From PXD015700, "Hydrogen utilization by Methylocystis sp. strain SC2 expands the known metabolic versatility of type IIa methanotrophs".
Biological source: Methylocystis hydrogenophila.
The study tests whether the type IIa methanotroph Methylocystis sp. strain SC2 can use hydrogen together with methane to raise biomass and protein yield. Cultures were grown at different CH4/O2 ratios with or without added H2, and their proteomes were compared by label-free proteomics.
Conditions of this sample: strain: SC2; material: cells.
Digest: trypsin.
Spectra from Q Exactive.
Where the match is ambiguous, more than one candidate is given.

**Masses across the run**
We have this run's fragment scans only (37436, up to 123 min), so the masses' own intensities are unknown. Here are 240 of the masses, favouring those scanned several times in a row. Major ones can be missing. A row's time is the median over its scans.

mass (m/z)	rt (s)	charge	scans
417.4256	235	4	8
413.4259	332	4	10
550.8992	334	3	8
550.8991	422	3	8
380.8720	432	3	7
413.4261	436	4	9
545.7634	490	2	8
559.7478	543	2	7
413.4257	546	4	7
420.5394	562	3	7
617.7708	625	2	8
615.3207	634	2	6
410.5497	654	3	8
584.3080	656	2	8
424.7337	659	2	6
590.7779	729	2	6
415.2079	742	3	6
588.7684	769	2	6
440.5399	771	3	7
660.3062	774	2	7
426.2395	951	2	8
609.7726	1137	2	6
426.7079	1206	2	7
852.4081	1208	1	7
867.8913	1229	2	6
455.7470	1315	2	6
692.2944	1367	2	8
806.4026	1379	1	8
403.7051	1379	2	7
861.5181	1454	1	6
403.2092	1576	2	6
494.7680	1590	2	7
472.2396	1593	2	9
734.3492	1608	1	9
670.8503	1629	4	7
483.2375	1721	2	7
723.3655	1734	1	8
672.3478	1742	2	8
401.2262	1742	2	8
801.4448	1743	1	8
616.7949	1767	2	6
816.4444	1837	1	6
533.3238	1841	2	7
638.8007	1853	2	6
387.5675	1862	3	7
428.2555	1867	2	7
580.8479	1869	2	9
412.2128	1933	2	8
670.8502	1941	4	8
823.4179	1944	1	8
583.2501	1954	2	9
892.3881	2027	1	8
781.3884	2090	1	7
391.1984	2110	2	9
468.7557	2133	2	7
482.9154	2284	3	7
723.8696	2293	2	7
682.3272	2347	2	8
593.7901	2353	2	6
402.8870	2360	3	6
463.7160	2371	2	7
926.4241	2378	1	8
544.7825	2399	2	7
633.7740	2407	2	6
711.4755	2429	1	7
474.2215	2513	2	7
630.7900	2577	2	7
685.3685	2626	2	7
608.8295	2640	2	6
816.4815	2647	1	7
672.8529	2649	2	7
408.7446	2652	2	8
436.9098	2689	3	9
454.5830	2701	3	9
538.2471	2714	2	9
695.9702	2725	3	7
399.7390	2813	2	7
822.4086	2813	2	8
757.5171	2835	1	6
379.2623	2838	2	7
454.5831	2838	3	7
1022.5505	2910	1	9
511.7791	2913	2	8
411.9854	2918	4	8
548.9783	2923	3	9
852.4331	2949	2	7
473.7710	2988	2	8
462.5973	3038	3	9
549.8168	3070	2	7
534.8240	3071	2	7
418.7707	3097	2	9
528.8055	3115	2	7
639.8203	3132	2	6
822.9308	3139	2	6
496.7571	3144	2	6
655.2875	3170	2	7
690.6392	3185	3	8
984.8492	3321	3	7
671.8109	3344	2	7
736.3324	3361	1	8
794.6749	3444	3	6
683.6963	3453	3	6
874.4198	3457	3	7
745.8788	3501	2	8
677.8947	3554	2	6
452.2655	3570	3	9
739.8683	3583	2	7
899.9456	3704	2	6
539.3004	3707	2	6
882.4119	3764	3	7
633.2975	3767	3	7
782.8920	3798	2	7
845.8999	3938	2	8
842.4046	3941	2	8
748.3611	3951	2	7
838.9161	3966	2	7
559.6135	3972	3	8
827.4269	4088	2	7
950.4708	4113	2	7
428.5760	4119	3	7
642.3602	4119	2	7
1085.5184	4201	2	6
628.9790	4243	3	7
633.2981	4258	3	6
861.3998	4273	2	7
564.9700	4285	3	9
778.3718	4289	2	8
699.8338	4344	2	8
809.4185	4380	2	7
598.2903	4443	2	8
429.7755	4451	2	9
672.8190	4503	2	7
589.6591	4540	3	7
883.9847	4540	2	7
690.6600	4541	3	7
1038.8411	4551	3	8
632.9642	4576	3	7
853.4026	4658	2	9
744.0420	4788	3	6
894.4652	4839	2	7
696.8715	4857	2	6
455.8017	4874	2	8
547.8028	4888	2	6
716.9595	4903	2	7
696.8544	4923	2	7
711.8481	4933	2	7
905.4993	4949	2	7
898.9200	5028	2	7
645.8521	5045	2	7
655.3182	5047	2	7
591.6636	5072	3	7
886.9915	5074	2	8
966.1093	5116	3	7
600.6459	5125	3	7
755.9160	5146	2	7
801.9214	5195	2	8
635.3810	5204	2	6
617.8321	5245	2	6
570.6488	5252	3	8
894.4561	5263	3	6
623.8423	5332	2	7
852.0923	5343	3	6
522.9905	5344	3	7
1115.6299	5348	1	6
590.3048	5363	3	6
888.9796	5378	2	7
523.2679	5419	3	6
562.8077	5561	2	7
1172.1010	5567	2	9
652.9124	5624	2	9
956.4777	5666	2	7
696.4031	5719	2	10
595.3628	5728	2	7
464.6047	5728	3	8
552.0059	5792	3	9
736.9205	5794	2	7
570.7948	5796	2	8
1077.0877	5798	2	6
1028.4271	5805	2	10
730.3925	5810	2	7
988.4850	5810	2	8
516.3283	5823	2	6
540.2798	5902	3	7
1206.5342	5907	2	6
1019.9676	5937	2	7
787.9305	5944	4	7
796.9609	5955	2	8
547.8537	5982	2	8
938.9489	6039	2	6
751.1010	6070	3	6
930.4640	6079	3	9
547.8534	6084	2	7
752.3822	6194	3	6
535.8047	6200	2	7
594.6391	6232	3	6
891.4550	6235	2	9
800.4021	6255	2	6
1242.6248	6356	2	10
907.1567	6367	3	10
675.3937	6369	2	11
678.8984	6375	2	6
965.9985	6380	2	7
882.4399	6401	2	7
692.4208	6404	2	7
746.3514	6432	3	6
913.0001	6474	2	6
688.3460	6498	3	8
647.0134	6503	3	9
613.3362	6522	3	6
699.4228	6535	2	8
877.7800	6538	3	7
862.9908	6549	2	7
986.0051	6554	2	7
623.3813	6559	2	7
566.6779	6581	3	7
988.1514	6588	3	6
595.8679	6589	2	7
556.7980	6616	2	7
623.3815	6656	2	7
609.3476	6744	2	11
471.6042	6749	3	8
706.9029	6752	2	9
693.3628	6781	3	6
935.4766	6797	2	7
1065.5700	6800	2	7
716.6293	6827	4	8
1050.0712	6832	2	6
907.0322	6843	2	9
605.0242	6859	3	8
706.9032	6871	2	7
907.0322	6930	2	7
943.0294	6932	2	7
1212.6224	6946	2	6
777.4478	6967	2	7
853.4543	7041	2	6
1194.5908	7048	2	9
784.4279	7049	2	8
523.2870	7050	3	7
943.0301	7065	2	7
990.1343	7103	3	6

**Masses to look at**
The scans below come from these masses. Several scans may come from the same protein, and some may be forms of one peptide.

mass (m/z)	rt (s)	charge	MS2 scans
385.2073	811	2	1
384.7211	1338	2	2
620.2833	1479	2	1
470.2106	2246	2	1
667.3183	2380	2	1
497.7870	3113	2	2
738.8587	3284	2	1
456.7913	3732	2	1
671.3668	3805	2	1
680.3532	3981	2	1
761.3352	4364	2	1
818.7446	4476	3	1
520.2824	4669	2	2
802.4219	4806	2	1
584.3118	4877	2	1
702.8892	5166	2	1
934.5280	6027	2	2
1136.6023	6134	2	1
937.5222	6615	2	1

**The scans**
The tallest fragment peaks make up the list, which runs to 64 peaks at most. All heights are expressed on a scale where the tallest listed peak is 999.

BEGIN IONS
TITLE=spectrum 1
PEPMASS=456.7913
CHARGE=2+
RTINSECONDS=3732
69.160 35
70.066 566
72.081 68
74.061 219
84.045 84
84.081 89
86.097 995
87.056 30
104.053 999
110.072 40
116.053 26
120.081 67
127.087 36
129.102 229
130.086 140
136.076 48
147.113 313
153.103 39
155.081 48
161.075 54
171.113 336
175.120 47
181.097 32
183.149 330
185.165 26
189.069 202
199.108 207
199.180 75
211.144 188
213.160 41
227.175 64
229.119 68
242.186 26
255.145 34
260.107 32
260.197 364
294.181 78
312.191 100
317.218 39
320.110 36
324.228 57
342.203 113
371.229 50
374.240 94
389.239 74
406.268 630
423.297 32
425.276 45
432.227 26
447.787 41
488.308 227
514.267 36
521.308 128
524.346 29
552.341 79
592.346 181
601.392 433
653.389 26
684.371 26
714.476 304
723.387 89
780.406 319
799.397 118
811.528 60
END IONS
Candidates, best first: {"TPIIVEIK": "firm, 99%"}
From: Glycerophosphodiester phosphodiesterase (F7D13_11990, A0ABX6EKT6, Methylocystis rosea)
Labelled peaks: P immonium at 70.066, V immonium at 72.081, a1 at 74.061, E-H2O immonium at 84.045, K-NH3 immonium at 84.081, L/I immonium at 86.097, y1-H2O at 129.102, y1-NH3 at 130.086, y1 at 147.113, a2 at 171.113, b2-H2O at 181.097, int PI-CO at 183.149, int IV-CO at 185.165, b2 at 199.108, int II-CO at 199.180, int PI at 211.144, int IV at 213.160, int II at 227.175, int VE at 229.119, y2-H2O at 242.186, y2 at 260.197, b3-H2O at 294.181, b3 at 312.191, int PII at 324.228, int IVE at 342.203, y3-H2O at 371.229, y3 at 389.239, y7++ at 406.268, int PIIV at 423.297, b4 at 425.276, precursor-H2O++ at 447.787, y4 at 488.308, b5 at 524.346, int PIIVE at 552.341, y5 at 601.392, b6 at 653.389, y6 at 714.476, y7 at 811.528

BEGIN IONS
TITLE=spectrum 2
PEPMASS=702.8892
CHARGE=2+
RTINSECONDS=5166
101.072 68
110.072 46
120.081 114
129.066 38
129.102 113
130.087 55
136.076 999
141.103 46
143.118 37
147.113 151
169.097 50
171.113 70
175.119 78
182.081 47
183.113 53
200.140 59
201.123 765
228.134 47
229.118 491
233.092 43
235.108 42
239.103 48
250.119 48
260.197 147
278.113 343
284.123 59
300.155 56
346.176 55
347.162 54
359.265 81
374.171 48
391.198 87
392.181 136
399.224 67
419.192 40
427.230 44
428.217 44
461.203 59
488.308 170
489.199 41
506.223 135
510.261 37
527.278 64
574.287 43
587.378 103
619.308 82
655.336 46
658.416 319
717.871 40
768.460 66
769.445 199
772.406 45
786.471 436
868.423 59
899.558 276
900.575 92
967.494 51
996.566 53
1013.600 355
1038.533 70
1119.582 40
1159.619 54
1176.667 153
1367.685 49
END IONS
Candidates, best first: {"DLYNIQAVEVLK": "firm, 99%"}
From: TonB-dependent siderophore receptor (F7D13_00305, A0ABX6EL62, Methylocystis rosea)
Labelled peaks: Q immonium at 101.072, y1-H2O at 129.102, y1-NH3 at 130.087, Y immonium at 136.076, int AV-CO at 143.118, y1 at 147.113, int AV at 171.113, int NI-CO at 200.140, a2 at 201.123, int NI at 228.134, b2 at 229.118, int YN-CO at 250.119, y2 at 260.197, int YN at 278.113, int AVE at 300.155, y3 at 359.265, b3-H2O at 374.171, int LYN at 391.198, b3 at 392.181, int AVEV at 399.224, int NIQA at 427.230, int QAVE at 428.217, y4 at 488.308, b4-NH3 at 489.199, b4 at 506.223, y5 at 587.378, b5 at 619.308, y6 at 658.416, y7-H2O at 768.460, y7-NH3 at 769.445, y7 at 786.471, y8 at 899.558, y9-NH3 at 996.566, y9 at 1013.600, y10 at 1176.667

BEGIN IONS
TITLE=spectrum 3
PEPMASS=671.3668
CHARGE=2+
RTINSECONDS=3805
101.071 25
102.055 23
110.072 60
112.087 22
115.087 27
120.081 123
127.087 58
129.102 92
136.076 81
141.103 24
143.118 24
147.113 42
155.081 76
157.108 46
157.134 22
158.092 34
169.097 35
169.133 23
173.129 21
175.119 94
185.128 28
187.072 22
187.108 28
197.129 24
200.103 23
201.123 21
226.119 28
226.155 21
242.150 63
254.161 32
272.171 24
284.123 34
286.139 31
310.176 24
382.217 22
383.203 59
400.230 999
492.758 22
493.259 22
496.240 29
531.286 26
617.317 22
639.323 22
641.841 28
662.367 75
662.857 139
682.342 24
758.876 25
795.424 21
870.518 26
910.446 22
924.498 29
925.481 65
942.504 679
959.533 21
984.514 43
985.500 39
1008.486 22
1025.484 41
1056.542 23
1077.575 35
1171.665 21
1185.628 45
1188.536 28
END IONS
Candidates, best first: {"RPEFLALDPAGR": "good, 90%"}
From: a variant or close relative of Glutathione S-transferase family protein (F7D13_01835, A0ABX6EG71, Methylocystis rosea)
Labelled peaks: E immonium at 102.055, R-NH3 immonium at 112.087, F immonium at 120.081, int PA-CO at 141.103, y1-H2O at 157.108, int LA-CO at 157.134, y1-NH3 at 158.092, int PA at 169.097, y1 at 175.119, int LA at 185.128, int PAG at 226.119, b2 at 254.161, int DPA at 284.123, y4-H2O at 382.217, b3 at 383.203, y4 at 400.230, precursor-H2O++ at 662.367, precursor-NH3++ at 662.857, b8-H2O at 924.498, b8-NH3 at 925.481, b8 at 942.504, y9 at 959.533, y11 at 1185.628

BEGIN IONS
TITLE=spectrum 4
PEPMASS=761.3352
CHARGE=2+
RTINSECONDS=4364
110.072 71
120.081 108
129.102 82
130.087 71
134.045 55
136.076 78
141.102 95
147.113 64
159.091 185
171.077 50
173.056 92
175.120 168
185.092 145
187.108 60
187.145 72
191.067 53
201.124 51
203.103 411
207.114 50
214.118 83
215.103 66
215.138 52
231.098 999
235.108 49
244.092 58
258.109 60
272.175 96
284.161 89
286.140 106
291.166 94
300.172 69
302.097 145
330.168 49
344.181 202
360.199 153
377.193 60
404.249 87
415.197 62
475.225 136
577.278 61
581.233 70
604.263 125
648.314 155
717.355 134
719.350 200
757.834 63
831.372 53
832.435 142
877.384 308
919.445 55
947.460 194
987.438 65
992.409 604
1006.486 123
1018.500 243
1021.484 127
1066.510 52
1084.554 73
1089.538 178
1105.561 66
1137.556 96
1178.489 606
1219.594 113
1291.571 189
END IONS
Candidates, best first: {"GDEMAADLAAAEAMR": "firm, 99%"}
From: Fructose-1,6-bisphosphatase (glpX, A0ABX6ED38, Methylocystis rosea)
Labelled peaks: b2 at 173.056, y1 at 175.120, b3 at 302.097, y3 at 377.193, y5 at 577.278, y6 at 648.314, y7 at 719.350, y8 at 832.435, y9 at 947.460, y10 at 1018.500, y11 at 1089.538

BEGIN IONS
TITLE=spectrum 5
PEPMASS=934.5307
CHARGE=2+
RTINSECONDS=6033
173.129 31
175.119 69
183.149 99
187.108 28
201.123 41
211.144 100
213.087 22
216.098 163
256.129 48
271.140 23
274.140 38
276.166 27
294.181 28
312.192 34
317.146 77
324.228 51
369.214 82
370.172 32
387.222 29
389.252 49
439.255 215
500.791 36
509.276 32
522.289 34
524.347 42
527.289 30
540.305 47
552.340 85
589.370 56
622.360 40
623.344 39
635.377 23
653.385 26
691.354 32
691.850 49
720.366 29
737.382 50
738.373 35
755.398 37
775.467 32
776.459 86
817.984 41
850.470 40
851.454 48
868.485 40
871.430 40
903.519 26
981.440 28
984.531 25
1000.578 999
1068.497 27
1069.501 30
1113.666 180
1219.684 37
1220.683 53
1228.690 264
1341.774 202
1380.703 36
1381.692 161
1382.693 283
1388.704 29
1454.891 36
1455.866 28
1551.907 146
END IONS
Candidates, best first: {"TNTPILN(deam)IPQSVTVLTR": "firm, 99%"}
From: TonB-dependent siderophore receptor (F7D13_00305, A0ABX6EL62, Methylocystis rosea)
Labelled peaks: int VT-CO at 173.129, y1 at 175.119, int PI-CO at 183.149, int SV at 187.108, int VT at 201.123, int PI at 211.144, b2 at 216.098, y2 at 276.166, int TPI-H2O at 294.181, int TPI at 312.192, b3 at 317.146, int PIL at 324.228, int SVTV at 387.222, y3 at 389.252, int PILN(deam) at 439.255, y9++ at 500.791, b5-H2O at 509.276, b5 at 527.289, int PILN(deam)I at 552.340, y5 at 589.370, b6-H2O at 622.360, b6-NH3 at 623.344, b7-H2O at 737.382, b7-NH3 at 738.373, b7 at 755.398, y7 at 775.467, y14++ at 776.459, y15-H2O++ at 817.984, b8-H2O at 850.470, b8-NH3 at 851.454, b8 at 868.485, y8 at 903.519, y9 at 1000.578, y10 at 1113.666, y11 at 1228.690, y12 at 1341.774, y14 at 1551.907

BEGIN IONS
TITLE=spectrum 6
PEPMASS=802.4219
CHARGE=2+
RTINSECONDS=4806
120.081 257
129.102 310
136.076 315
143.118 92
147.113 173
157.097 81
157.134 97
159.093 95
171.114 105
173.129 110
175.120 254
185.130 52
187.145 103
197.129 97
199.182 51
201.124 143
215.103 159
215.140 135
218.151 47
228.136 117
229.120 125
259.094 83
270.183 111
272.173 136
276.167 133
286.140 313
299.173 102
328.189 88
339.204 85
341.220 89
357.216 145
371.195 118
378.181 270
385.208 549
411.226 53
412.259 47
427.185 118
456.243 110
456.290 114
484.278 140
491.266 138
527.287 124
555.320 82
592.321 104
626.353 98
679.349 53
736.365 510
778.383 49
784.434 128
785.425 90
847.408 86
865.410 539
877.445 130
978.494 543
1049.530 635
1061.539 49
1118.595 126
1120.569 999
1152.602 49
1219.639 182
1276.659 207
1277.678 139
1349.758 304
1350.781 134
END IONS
Candidates, best first: {"VDLGVAALEGSTLC(cam)AK": "firm, 99%"}
From: Fructose-1,6-bisphosphatase (glpX, A0ABX6ED38, Methylocystis rosea)
Labelled peaks: y1-H2O at 129.102, int LG-CO at 143.118, y1 at 147.113, int GV at 157.097, int AL-CO at 157.134, int LG at 171.114, int AL at 185.130, int TL-CO at 187.145, int TL-H2O at 197.129, y2-NH3 at 201.124, b2 at 215.103, int TL at 215.140, y2 at 218.151, int GVA at 228.136, int DL at 229.120, int LGV at 270.183, int DLG at 286.140, int GVAA at 299.173, b3 at 328.189, int LGVA at 341.220, a4 at 357.216, int ALEG at 371.195, y3 at 378.181, b4 at 385.208, b5 at 484.278, y4 at 491.266, b6 at 555.320, y5 at 592.321, b7 at 626.353, y6 at 679.349, y7 at 736.365, y8-H2O at 847.408, y8 at 865.410, y9 at 978.494, y10 at 1049.530, y11 at 1120.569, y12 at 1219.639, y13 at 1276.659

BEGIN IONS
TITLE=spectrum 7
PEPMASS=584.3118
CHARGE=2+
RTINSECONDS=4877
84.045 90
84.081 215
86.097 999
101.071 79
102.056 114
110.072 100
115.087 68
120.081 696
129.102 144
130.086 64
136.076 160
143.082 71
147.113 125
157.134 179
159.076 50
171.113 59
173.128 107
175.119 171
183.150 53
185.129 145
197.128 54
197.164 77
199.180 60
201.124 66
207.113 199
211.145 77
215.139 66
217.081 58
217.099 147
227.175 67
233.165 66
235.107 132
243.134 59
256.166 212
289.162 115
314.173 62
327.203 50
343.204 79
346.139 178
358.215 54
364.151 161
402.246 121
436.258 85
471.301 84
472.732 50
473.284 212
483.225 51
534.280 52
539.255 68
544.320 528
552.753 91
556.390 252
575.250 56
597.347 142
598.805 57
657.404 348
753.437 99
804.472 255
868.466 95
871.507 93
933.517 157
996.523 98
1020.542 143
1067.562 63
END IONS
Candidates, best first: {"FSEFLAAIGGR": "firm, 99%"}
From: Glycerophosphodiester phosphodiesterase (F7D13_11990, A0ABX6EKT6, Methylocystis rosea)
Labelled peaks: E-H2O immonium at 84.045, L/I immonium at 86.097, E immonium at 102.056, F immonium at 120.081, int LA-CO at 157.134, int IG at 171.113, y1 at 175.119, int LA at 185.129, a2 at 207.113, int SE at 217.081, b2-H2O at 217.099, b2 at 235.107, y3 at 289.162, b3-H2O at 346.139, b3 at 364.151, y4 at 402.246, y5 at 473.284, y6 at 544.320, y7 at 657.404, y8 at 804.472, y9 at 933.517, y10 at 1020.542
Likely interfering peptide: AALLAIEAGADGVTAHLR [z=3] - b2 at 143.082, b3 at 256.166, y5 at 597.347, y7 at 753.437, y8 at 868.466, y10 at 996.523, y11 at 1067.562

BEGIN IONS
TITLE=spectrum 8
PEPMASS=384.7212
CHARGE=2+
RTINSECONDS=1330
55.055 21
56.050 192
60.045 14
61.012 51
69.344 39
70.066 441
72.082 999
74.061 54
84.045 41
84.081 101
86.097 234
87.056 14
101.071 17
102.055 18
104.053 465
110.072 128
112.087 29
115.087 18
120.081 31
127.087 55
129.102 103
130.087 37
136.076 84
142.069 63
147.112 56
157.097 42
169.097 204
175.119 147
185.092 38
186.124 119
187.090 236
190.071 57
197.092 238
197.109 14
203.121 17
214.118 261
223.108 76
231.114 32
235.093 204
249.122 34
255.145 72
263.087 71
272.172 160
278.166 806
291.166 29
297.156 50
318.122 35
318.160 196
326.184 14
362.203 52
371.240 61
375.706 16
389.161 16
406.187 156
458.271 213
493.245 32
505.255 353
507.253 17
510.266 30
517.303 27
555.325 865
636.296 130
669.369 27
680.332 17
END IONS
Candidates, best first: {"VNPSVPR": "firm, 99%"}
From: TonB-dependent siderophore receptor (F7D13_00305, A0ABX6EL62, Methylocystis rosea)
Labelled peaks: S immonium at 60.045, P immonium at 70.066, V immonium at 72.082, N immonium at 87.056, R-NH3 immonium at 112.087, int PS-CO at 157.097, y1 at 175.119, int PS at 185.092, a2 at 186.124, b2-NH3 at 197.092, b2 at 214.118, y2-NH3 at 255.145, y2 at 272.172, y5++ at 278.166, y6-H2O++ at 326.184, y3 at 371.240, y4 at 458.271, y5 at 555.325, y6 at 669.369

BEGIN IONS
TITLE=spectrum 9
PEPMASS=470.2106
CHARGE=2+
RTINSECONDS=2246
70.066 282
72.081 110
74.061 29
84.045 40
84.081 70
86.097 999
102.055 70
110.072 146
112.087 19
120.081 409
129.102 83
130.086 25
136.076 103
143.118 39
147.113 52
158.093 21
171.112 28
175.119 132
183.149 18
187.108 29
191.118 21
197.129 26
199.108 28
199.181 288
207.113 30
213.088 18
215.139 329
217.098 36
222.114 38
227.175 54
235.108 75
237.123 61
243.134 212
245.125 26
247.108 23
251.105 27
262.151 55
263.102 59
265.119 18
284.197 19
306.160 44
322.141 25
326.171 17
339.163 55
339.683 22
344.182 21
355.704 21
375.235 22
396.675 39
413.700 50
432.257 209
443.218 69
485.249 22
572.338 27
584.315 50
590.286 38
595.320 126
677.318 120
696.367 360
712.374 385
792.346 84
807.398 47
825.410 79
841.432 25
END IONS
Candidates, best first: {"FDSFHMR": "firm, 99%"}
From: TonB-dependent siderophore receptor (F7D13_00305, A0ABX6EL62, Methylocystis rosea)
Labelled peaks: H immonium at 110.072, R-NH3 immonium at 112.087, F immonium at 120.081, y1-NH3 at 158.093, y1 at 175.119, a2 at 235.108, b2 at 263.102, y2 at 306.160, a3 at 322.141, y5++ at 339.163, y6++ at 396.675, y3 at 443.218, y4 at 590.286, y5 at 677.318, y6 at 792.346

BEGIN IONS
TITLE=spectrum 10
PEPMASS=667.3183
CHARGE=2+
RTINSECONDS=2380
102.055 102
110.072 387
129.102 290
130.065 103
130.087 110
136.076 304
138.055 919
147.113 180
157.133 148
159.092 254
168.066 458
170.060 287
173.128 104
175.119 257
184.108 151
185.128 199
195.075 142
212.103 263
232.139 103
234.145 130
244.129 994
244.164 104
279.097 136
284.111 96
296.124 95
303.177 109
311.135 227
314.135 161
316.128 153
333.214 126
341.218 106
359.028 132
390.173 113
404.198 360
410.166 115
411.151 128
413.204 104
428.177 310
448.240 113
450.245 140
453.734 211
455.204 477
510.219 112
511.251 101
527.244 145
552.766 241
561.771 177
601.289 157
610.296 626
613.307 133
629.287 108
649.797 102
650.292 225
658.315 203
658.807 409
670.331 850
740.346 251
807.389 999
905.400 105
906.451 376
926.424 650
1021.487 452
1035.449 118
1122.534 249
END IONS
Candidates, best first: {"NPTDVHGYFAGR": "firm, 99%"}
From: TonB-dependent siderophore receptor (F7D13_00305, A0ABX6EL62, Methylocystis rosea)
Labelled peaks: H immonium at 110.072, Y immonium at 136.076, y1 at 175.119, a2 at 184.108, b2-NH3 at 195.075, b2 at 212.103, y2 at 232.139, b3-NH3 at 296.124, y3 at 303.177, int PTD at 314.135, y7++ at 404.198, b4-H2O at 410.166, b4-NH3 at 411.151, int PTDV at 413.204, b4 at 428.177, y4 at 450.245, y8++ at 453.734, b5-NH3 at 510.219, y9++ at 511.251, b5 at 527.244, y10-H2O++ at 552.766, y10++ at 561.771, y11-H2O++ at 601.289, y11++ at 610.296, y5 at 613.307, precursor-H2O++ at 658.315, precursor-NH3++ at 658.807, y6 at 670.331, y7 at 807.389, y8 at 906.451, y9 at 1021.487, y10 at 1122.534

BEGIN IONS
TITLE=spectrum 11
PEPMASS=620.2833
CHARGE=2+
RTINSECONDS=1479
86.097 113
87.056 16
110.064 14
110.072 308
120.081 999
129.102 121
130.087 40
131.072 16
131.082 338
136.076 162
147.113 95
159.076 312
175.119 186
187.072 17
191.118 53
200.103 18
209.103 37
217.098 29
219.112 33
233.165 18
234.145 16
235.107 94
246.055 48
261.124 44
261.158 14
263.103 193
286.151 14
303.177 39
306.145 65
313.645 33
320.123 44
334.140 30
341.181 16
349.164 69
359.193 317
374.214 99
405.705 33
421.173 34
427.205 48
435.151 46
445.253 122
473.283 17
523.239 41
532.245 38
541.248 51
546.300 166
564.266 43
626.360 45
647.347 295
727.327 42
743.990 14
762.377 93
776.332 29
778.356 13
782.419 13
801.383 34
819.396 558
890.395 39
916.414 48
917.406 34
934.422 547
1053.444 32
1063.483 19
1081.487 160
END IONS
Candidates, best first: {"SAFDGDTTAAQR": "firm, 99%"}
From: Glycerophosphodiester phosphodiesterase (F7D13_11990, A0ABX6EKT6, Methylocystis rosea)
Labelled peaks: F immonium at 120.081, a2 at 131.082, b2 at 159.076, y1 at 175.119, int AF-CO at 191.118, int AQ at 200.103, int AF at 219.112, int FD-CO at 235.107, int FD at 263.103, y2-NH3 at 286.151, y2 at 303.177, b3 at 306.145, int FDG at 320.123, int AFD at 334.140, y3 at 374.214, b4 at 421.173, int FDGD at 435.151, y4 at 445.253, y10-H2O++ at 532.245, y10++ at 541.248, y5 at 546.300, y6 at 647.347, y7 at 762.377, y8-H2O at 801.383, y8 at 819.396, y9-H2O at 916.414, y9 at 934.422, y10-H2O at 1063.483, y10 at 1081.487

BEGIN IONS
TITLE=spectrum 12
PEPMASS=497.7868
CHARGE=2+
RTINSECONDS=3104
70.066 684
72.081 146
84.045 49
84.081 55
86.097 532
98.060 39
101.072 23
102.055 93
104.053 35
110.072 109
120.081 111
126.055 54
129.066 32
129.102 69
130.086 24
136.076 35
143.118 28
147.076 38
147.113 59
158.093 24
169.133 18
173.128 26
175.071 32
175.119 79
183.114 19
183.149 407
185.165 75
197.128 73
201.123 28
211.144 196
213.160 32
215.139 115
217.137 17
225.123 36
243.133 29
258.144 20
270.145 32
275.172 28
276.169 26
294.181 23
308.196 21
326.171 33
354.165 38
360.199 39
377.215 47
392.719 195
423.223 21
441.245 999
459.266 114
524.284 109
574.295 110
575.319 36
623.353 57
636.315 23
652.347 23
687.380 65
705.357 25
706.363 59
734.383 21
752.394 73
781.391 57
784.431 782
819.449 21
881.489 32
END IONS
Candidates, best first: {"LPPIDVGGAR": "firm, 99%"}
From: TonB-dependent siderophore receptor (F7D13_00305, A0ABX6EL62, Methylocystis rosea)
Labelled peaks: P immonium at 70.066, V immonium at 72.081, L/I immonium at 86.097, int GA-CO at 101.072, int GA at 129.066, y1-NH3 at 158.093, y1 at 175.119, a2 at 183.149, b2 at 211.144, b3 at 308.196, int PID at 326.171, y4 at 360.199, y8++ at 392.719, int PPID at 423.223, y9++ at 441.245, y5 at 459.266, y6 at 574.295, y7 at 687.380, y8 at 784.431, y9 at 881.489

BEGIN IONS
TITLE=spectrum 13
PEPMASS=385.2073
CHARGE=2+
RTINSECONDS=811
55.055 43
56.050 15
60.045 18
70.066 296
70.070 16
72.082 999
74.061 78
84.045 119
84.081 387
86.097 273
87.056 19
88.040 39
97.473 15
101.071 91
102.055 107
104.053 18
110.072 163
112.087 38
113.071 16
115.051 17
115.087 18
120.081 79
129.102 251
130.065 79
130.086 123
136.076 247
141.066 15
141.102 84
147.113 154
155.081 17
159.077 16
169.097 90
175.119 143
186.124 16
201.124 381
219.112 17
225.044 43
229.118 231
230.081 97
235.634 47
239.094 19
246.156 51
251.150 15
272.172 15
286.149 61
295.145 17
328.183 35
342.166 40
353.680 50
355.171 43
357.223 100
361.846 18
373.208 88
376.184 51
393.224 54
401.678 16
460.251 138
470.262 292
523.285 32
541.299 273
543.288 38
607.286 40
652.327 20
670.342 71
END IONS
Candidates, best first: {"VEAPPEK": "firm, 99%"}
From: TonB-dependent siderophore receptor (F7D13_00305, A0ABX6EL62, Methylocystis rosea)
Labelled peaks: P immonium at 70.066, V immonium at 72.082, E-H2O immonium at 84.045, K-NH3 immonium at 84.081, E immonium at 102.055, y1-H2O at 129.102, y1-NH3 at 130.086, int AP-CO at 141.102, y1 at 147.113, int AP at 169.097, a2 at 201.124, b2 at 229.118, y4++ at 235.634, y3 at 373.208, y4 at 470.262, y5-H2O at 523.285, y5 at 541.299, y6-H2O at 652.327, y6 at 670.342

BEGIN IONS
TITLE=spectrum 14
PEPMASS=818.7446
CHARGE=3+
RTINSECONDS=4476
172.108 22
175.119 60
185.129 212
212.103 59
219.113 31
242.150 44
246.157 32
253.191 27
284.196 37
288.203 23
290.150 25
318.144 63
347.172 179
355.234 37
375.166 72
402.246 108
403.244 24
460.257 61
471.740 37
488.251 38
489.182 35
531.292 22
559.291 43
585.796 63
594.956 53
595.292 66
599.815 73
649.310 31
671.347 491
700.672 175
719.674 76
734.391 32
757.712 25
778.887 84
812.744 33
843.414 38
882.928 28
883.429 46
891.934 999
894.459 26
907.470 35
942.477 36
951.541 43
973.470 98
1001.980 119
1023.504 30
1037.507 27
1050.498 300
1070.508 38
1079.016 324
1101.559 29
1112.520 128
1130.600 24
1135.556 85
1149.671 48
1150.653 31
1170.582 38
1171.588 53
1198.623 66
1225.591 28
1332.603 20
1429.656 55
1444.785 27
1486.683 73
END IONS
Candidates, best first: {"IAIGPGYPEGTIDLDRDPGDNIR": "firm, 99%"}
From: Fructose-1,6-bisphosphatase (glpX, A0ABX6ED38, Methylocystis rosea)
Labelled peaks: y1 at 175.119, b2 at 185.129, int GPG at 212.103, int AIG at 242.150, y2 at 288.203, int PGY at 318.144, b4 at 355.234, int GPGY at 375.166, y3 at 402.246, y8++ at 471.740, y10++ at 585.796, y6 at 671.347, y20+++ at 719.674, y14++ at 778.887, precursor-H2O+++ at 812.744, y15++ at 843.414, y16-H2O++ at 882.928, y16-H2O++ 13C at 883.429, y16++ at 891.934, y8 at 942.477, y17++ at 973.470, y18++ at 1001.980, y19++ at 1050.498, y20-NH3++ at 1070.508, y20++ at 1079.016, y21++ at 1135.556, y10 at 1170.582, y10 13C at 1171.588

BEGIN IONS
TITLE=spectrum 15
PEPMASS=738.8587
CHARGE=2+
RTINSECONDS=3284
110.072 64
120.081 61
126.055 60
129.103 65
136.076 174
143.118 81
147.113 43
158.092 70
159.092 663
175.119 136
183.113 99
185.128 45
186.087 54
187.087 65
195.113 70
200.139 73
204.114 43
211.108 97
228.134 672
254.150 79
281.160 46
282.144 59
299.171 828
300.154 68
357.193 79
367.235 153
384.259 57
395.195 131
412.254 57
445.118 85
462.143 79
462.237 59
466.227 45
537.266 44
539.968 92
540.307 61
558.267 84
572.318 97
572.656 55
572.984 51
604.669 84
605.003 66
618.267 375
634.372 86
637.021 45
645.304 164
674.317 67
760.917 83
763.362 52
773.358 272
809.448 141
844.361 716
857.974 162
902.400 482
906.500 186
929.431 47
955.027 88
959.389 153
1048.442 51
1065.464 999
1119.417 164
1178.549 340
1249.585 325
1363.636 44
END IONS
Candidates, best first: {"LNALYEQSYGYR": "firm, 99%"}
From: TonB-dependent siderophore receptor (F7D13_00305, A0ABX6EL62, Methylocystis rosea)
Labelled peaks: Y immonium at 136.076, y1-NH3 at 158.092, y1 at 175.119, int AL at 185.128, int NA at 186.087, a2 at 200.139, b2-NH3 at 211.108, b2 at 228.134, b3-H2O at 281.160, b3-NH3 at 282.144, b3 at 299.171, a4 at 384.259, b4 at 412.254, int NALY at 462.237, y4 at 558.267, y5 at 645.304, y6 at 773.358, y7 at 902.400, y8-NH3 at 1048.442, y8 at 1065.464, y9 at 1178.549, y10 at 1249.585, y11 at 1363.636

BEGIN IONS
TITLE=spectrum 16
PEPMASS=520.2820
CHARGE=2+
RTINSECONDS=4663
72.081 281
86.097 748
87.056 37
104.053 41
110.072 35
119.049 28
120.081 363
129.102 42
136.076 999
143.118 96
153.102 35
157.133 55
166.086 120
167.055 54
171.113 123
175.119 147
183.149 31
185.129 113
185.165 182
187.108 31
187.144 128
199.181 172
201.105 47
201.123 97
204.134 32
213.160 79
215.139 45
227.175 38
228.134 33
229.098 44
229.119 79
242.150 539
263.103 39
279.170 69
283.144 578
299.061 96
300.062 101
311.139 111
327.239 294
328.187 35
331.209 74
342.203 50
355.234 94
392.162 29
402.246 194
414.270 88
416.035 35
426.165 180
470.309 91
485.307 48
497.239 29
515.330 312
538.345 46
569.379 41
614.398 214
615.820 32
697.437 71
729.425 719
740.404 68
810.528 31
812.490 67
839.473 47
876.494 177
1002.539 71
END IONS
Candidates, best first: {"YFDVLAGVR": "firm, 99%"}
From: TonB-dependent siderophore receptor (F7D13_00305, A0ABX6EL62, Methylocystis rosea)
Labelled peaks: V immonium at 72.081, L/I immonium at 86.097, F immonium at 120.081, Y immonium at 136.076, int LA-CO at 157.133, y1 at 175.119, int LA at 185.129, int VL-CO at 185.165, int VL at 213.160, int AGV at 228.134, int LAG at 242.150, int FD at 263.103, a2 at 283.144, b2 at 311.139, int DVL at 328.187, y3 at 331.209, y4 at 402.246, b3 at 426.165, y5 at 515.330, y6 at 614.398, y7 at 729.425, y8 at 876.494
Likely interfering peptide: LIDLVAPIGK [z=2] - y2 at 204.134, b2 at 227.175, b3 at 342.203, y4 at 414.270, y5 at 485.307, y8 at 812.490

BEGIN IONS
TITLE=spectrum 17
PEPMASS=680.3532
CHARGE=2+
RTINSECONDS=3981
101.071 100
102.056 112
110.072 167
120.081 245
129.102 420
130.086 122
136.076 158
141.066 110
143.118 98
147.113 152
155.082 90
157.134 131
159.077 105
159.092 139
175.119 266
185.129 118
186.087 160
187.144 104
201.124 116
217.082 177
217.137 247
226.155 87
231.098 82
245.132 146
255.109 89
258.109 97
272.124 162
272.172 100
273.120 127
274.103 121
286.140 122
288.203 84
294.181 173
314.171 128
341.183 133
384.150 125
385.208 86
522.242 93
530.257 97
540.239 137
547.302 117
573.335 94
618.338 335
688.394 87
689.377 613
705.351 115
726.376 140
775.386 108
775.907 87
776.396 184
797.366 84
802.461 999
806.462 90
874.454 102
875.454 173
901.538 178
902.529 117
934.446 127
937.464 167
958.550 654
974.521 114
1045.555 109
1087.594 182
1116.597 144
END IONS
Candidates, best first: {"GGASEGVLAAC(cam)VLR": "firm, 99%"}
From: Fructose-1,6-bisphosphatase (glpX, A0ABX6ED38, Methylocystis rosea)
Labelled peaks: E immonium at 102.056, y1 at 175.119, b3 at 186.087, b4-H2O at 255.109, b4 at 273.120, int SEG at 274.103, int EGV at 286.140, y2 at 288.203, b5-H2O at 384.150, b7-H2O at 540.239, y4 at 547.302, y5 at 618.338, y6 at 689.377, y7 at 802.461, y9 at 958.550, y10 at 1087.594

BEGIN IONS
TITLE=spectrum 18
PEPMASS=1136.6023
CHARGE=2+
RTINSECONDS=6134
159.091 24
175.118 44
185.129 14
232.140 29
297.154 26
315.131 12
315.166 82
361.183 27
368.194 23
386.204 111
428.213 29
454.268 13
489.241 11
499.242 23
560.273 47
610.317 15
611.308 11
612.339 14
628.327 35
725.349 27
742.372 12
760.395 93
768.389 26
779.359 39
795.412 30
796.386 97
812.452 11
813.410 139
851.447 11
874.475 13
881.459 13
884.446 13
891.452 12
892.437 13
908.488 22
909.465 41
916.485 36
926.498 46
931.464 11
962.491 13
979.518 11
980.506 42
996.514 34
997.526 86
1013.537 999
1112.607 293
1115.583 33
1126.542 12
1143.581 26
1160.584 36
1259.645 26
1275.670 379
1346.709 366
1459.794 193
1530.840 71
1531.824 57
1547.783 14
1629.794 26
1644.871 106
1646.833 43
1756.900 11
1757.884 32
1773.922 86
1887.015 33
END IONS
Candidates, best first: {"NSLALENALAYVPGVTVAQGER": "firm, 99%"}
From: TonB-dependent siderophore receptor (F7D13_00305, A0ABX6EL62, Methylocystis rosea)
Labelled peaks: y1 at 175.118, int LA at 185.129, b3-H2O at 297.154, int ENA at 315.131, b3 at 315.166, y3 at 361.183, b4-H2O at 368.194, b4 at 386.204, int ALEN at 428.213, int PGVTV at 454.268, y4 at 489.241, y5 at 560.273, b6-H2O at 610.317, b6-NH3 at 611.308, b6 at 628.327, b7-NH3 at 725.349, b7 at 742.372, y7 at 760.395, b8-NH3 at 796.386, b8 at 813.410, b9-H2O at 908.488, b9-NH3 at 909.465, y9 at 916.485, b9 at 926.498, y19++ at 979.518, b10-NH3 at 980.506, y10-NH3 at 996.514, b10 at 997.526, y10 at 1013.537, y11 at 1112.607, b11-NH3 at 1143.581, b11 at 1160.584, y12 at 1275.670, y13 at 1346.709, y14 at 1459.794, y15 at 1530.840, y16 at 1644.871, y17-NH3 at 1756.900, y17 at 1773.922, y18 at 1887.015

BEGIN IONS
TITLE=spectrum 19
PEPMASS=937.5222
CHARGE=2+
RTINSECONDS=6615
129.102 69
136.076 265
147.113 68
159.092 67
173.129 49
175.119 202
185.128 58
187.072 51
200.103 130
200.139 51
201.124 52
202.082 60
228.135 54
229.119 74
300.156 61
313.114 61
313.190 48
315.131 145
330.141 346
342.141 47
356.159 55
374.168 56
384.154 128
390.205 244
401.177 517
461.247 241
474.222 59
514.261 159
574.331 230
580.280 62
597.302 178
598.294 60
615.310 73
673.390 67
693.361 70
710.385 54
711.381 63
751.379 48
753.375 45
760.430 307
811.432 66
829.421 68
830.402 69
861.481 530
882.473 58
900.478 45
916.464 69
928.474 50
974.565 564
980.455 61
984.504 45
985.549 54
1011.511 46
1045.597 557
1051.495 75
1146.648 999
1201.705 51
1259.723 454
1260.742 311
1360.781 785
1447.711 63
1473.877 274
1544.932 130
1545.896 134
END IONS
Candidates, best first: {"SNQALTLTALTSVLANTR": "firm, 99%"}
From: TonB-dependent siderophore receptor (F7D13_00305, A0ABX6EL62, Methylocystis rosea)
Labelled peaks: y1 at 175.119, int AL at 185.128, int QA at 200.103, b2 at 202.082, b3-NH3 at 313.114, int QAL at 313.190, b3 at 330.141, b4-NH3 at 384.154, y3 at 390.205, b4 at 401.177, y4 at 461.247, b5 at 514.261, y5 at 574.331, b6-H2O at 597.302, b6 at 615.310, b7-H2O at 710.385, y7 at 760.430, b8-H2O at 811.432, y8 at 861.481, b9-H2O at 882.473, b9 at 900.478, y9 at 974.565, y10 at 1045.597, y11 at 1146.648, y12 at 1259.723, y13 at 1360.781, y14 at 1473.877

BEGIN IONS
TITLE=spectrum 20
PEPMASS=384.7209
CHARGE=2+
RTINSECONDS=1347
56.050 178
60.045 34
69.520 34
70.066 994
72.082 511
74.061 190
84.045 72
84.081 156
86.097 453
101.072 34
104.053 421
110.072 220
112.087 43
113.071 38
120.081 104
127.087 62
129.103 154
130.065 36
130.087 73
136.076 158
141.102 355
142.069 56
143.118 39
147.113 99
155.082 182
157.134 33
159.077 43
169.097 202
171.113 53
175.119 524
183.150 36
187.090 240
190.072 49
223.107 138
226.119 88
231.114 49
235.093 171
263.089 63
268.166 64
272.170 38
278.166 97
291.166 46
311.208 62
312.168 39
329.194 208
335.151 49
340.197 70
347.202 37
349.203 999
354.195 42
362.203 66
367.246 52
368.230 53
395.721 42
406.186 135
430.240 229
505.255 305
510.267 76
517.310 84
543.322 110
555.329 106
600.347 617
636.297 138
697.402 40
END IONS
Candidates, best first: {"APGLTPGR": "firm, 99%"}
From: Glutathione S-transferase family protein (F7D13_01835, A0ABX6EG71, Methylocystis rosea)
Labelled peaks: P immonium at 70.066, T immonium at 74.061, L/I immonium at 86.097, R-NH3 immonium at 112.087, int PG-CO at 127.087, a2 at 141.102, int GL-CO at 143.118, int PG at 155.082, b2 at 169.097, int GL at 171.113, y1 at 175.119, b3 at 226.119, int PGL at 268.166, y5++ at 272.170, y3-NH3 at 312.168, y3 at 329.194, y7-H2O++ at 340.197, y7++ at 349.203, y4 at 430.240, y5 at 543.322, y6 at 600.347, y7 at 697.402

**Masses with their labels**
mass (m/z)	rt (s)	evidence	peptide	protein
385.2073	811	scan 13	VEAPPEK	TonB-dependent siderophore receptor (A0ABX6EL62)
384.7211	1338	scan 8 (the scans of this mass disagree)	VNPSVPR	TonB-dependent siderophore receptor (A0ABX6EL62)
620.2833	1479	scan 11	SAFDGDTTAAQR	Glycerophosphodiester phosphodiesterase (A0ABX6EKT6)
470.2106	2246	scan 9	FDSFHMR	TonB-dependent siderophore receptor (A0ABX6EL62)
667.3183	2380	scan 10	NPTDVHGYFAGR	TonB-dependent siderophore receptor (A0ABX6EL62)
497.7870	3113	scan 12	LPPIDVGGAR	TonB-dependent siderophore receptor (A0ABX6EL62)
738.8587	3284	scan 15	LNALYEQSYGYR	TonB-dependent siderophore receptor (A0ABX6EL62)
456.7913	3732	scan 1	TPIIVEIK	Glycerophosphodiester phosphodiesterase (A0ABX6EKT6)
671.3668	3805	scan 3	RPEFLALDPAGR	a variant or close relative of Glutathione S-transferase family protein (A0ABX6EG71)
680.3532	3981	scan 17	GGASEGVLAAC(cam)VLR	glpX
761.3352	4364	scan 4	GDEMAADLAAAEAMR	glpX
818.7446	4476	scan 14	IAIGPGYPEGTIDLDRDPGDNIR	glpX
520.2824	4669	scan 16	YFDVLAGVR	TonB-dependent siderophore receptor (A0ABX6EL62)
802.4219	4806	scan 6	VDLGVAALEGSTLC(cam)AK	glpX
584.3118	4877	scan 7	FSEFLAAIGGR	Glycerophosphodiester phosphodiesterase (A0ABX6EKT6)
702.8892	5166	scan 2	DLYNIQAVEVLK	TonB-dependent siderophore receptor (A0ABX6EL62)
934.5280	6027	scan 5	TNTPILN(deam)IPQSVTVLTR	TonB-dependent siderophore receptor (A0ABX6EL62)
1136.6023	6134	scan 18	NSLALENALAYVPGVTVAQGER	TonB-dependent siderophore receptor (A0ABX6EL62)
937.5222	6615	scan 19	SNQALTLTALTSVLANTR	TonB-dependent siderophore receptor (A0ABX6EL62)

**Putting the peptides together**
- Scans 1, 7 and 11: 3 peptides of Glycerophosphodiester phosphodiesterase (F7D13_11990, A0ABX6EKT6, Methylocystis rosea). These scans cover residues 97-127 of its 255 residues.
- Scans 2, 5, 8, 9, 10, 12, 13, 15, 16, 18 and 19: 11 peptides of TonB-dependent siderophore receptor (F7D13_00305, A0ABX6EL62, Methylocystis rosea). These scans cover residues 36-42, 67-76, 121-132, 139-155, 162-183, 213-224, 283-294, 553-568, 659-676 and 725-731 of its 833 residues.
- Scans 3 and 20: 2 peptides of Glutathione S-transferase family protein (F7D13_01835, A0ABX6EG71, Methylocystis rosea) or of its close relatives.
- Scans 4, 6, 14 and 17: 4 peptides of Fructose-1,6-bisphosphatase (glpX, A0ABX6ED38, Methylocystis rosea). These scans cover residues 38-52, 91-106, 134-156 and 222-235 of its 329 residues.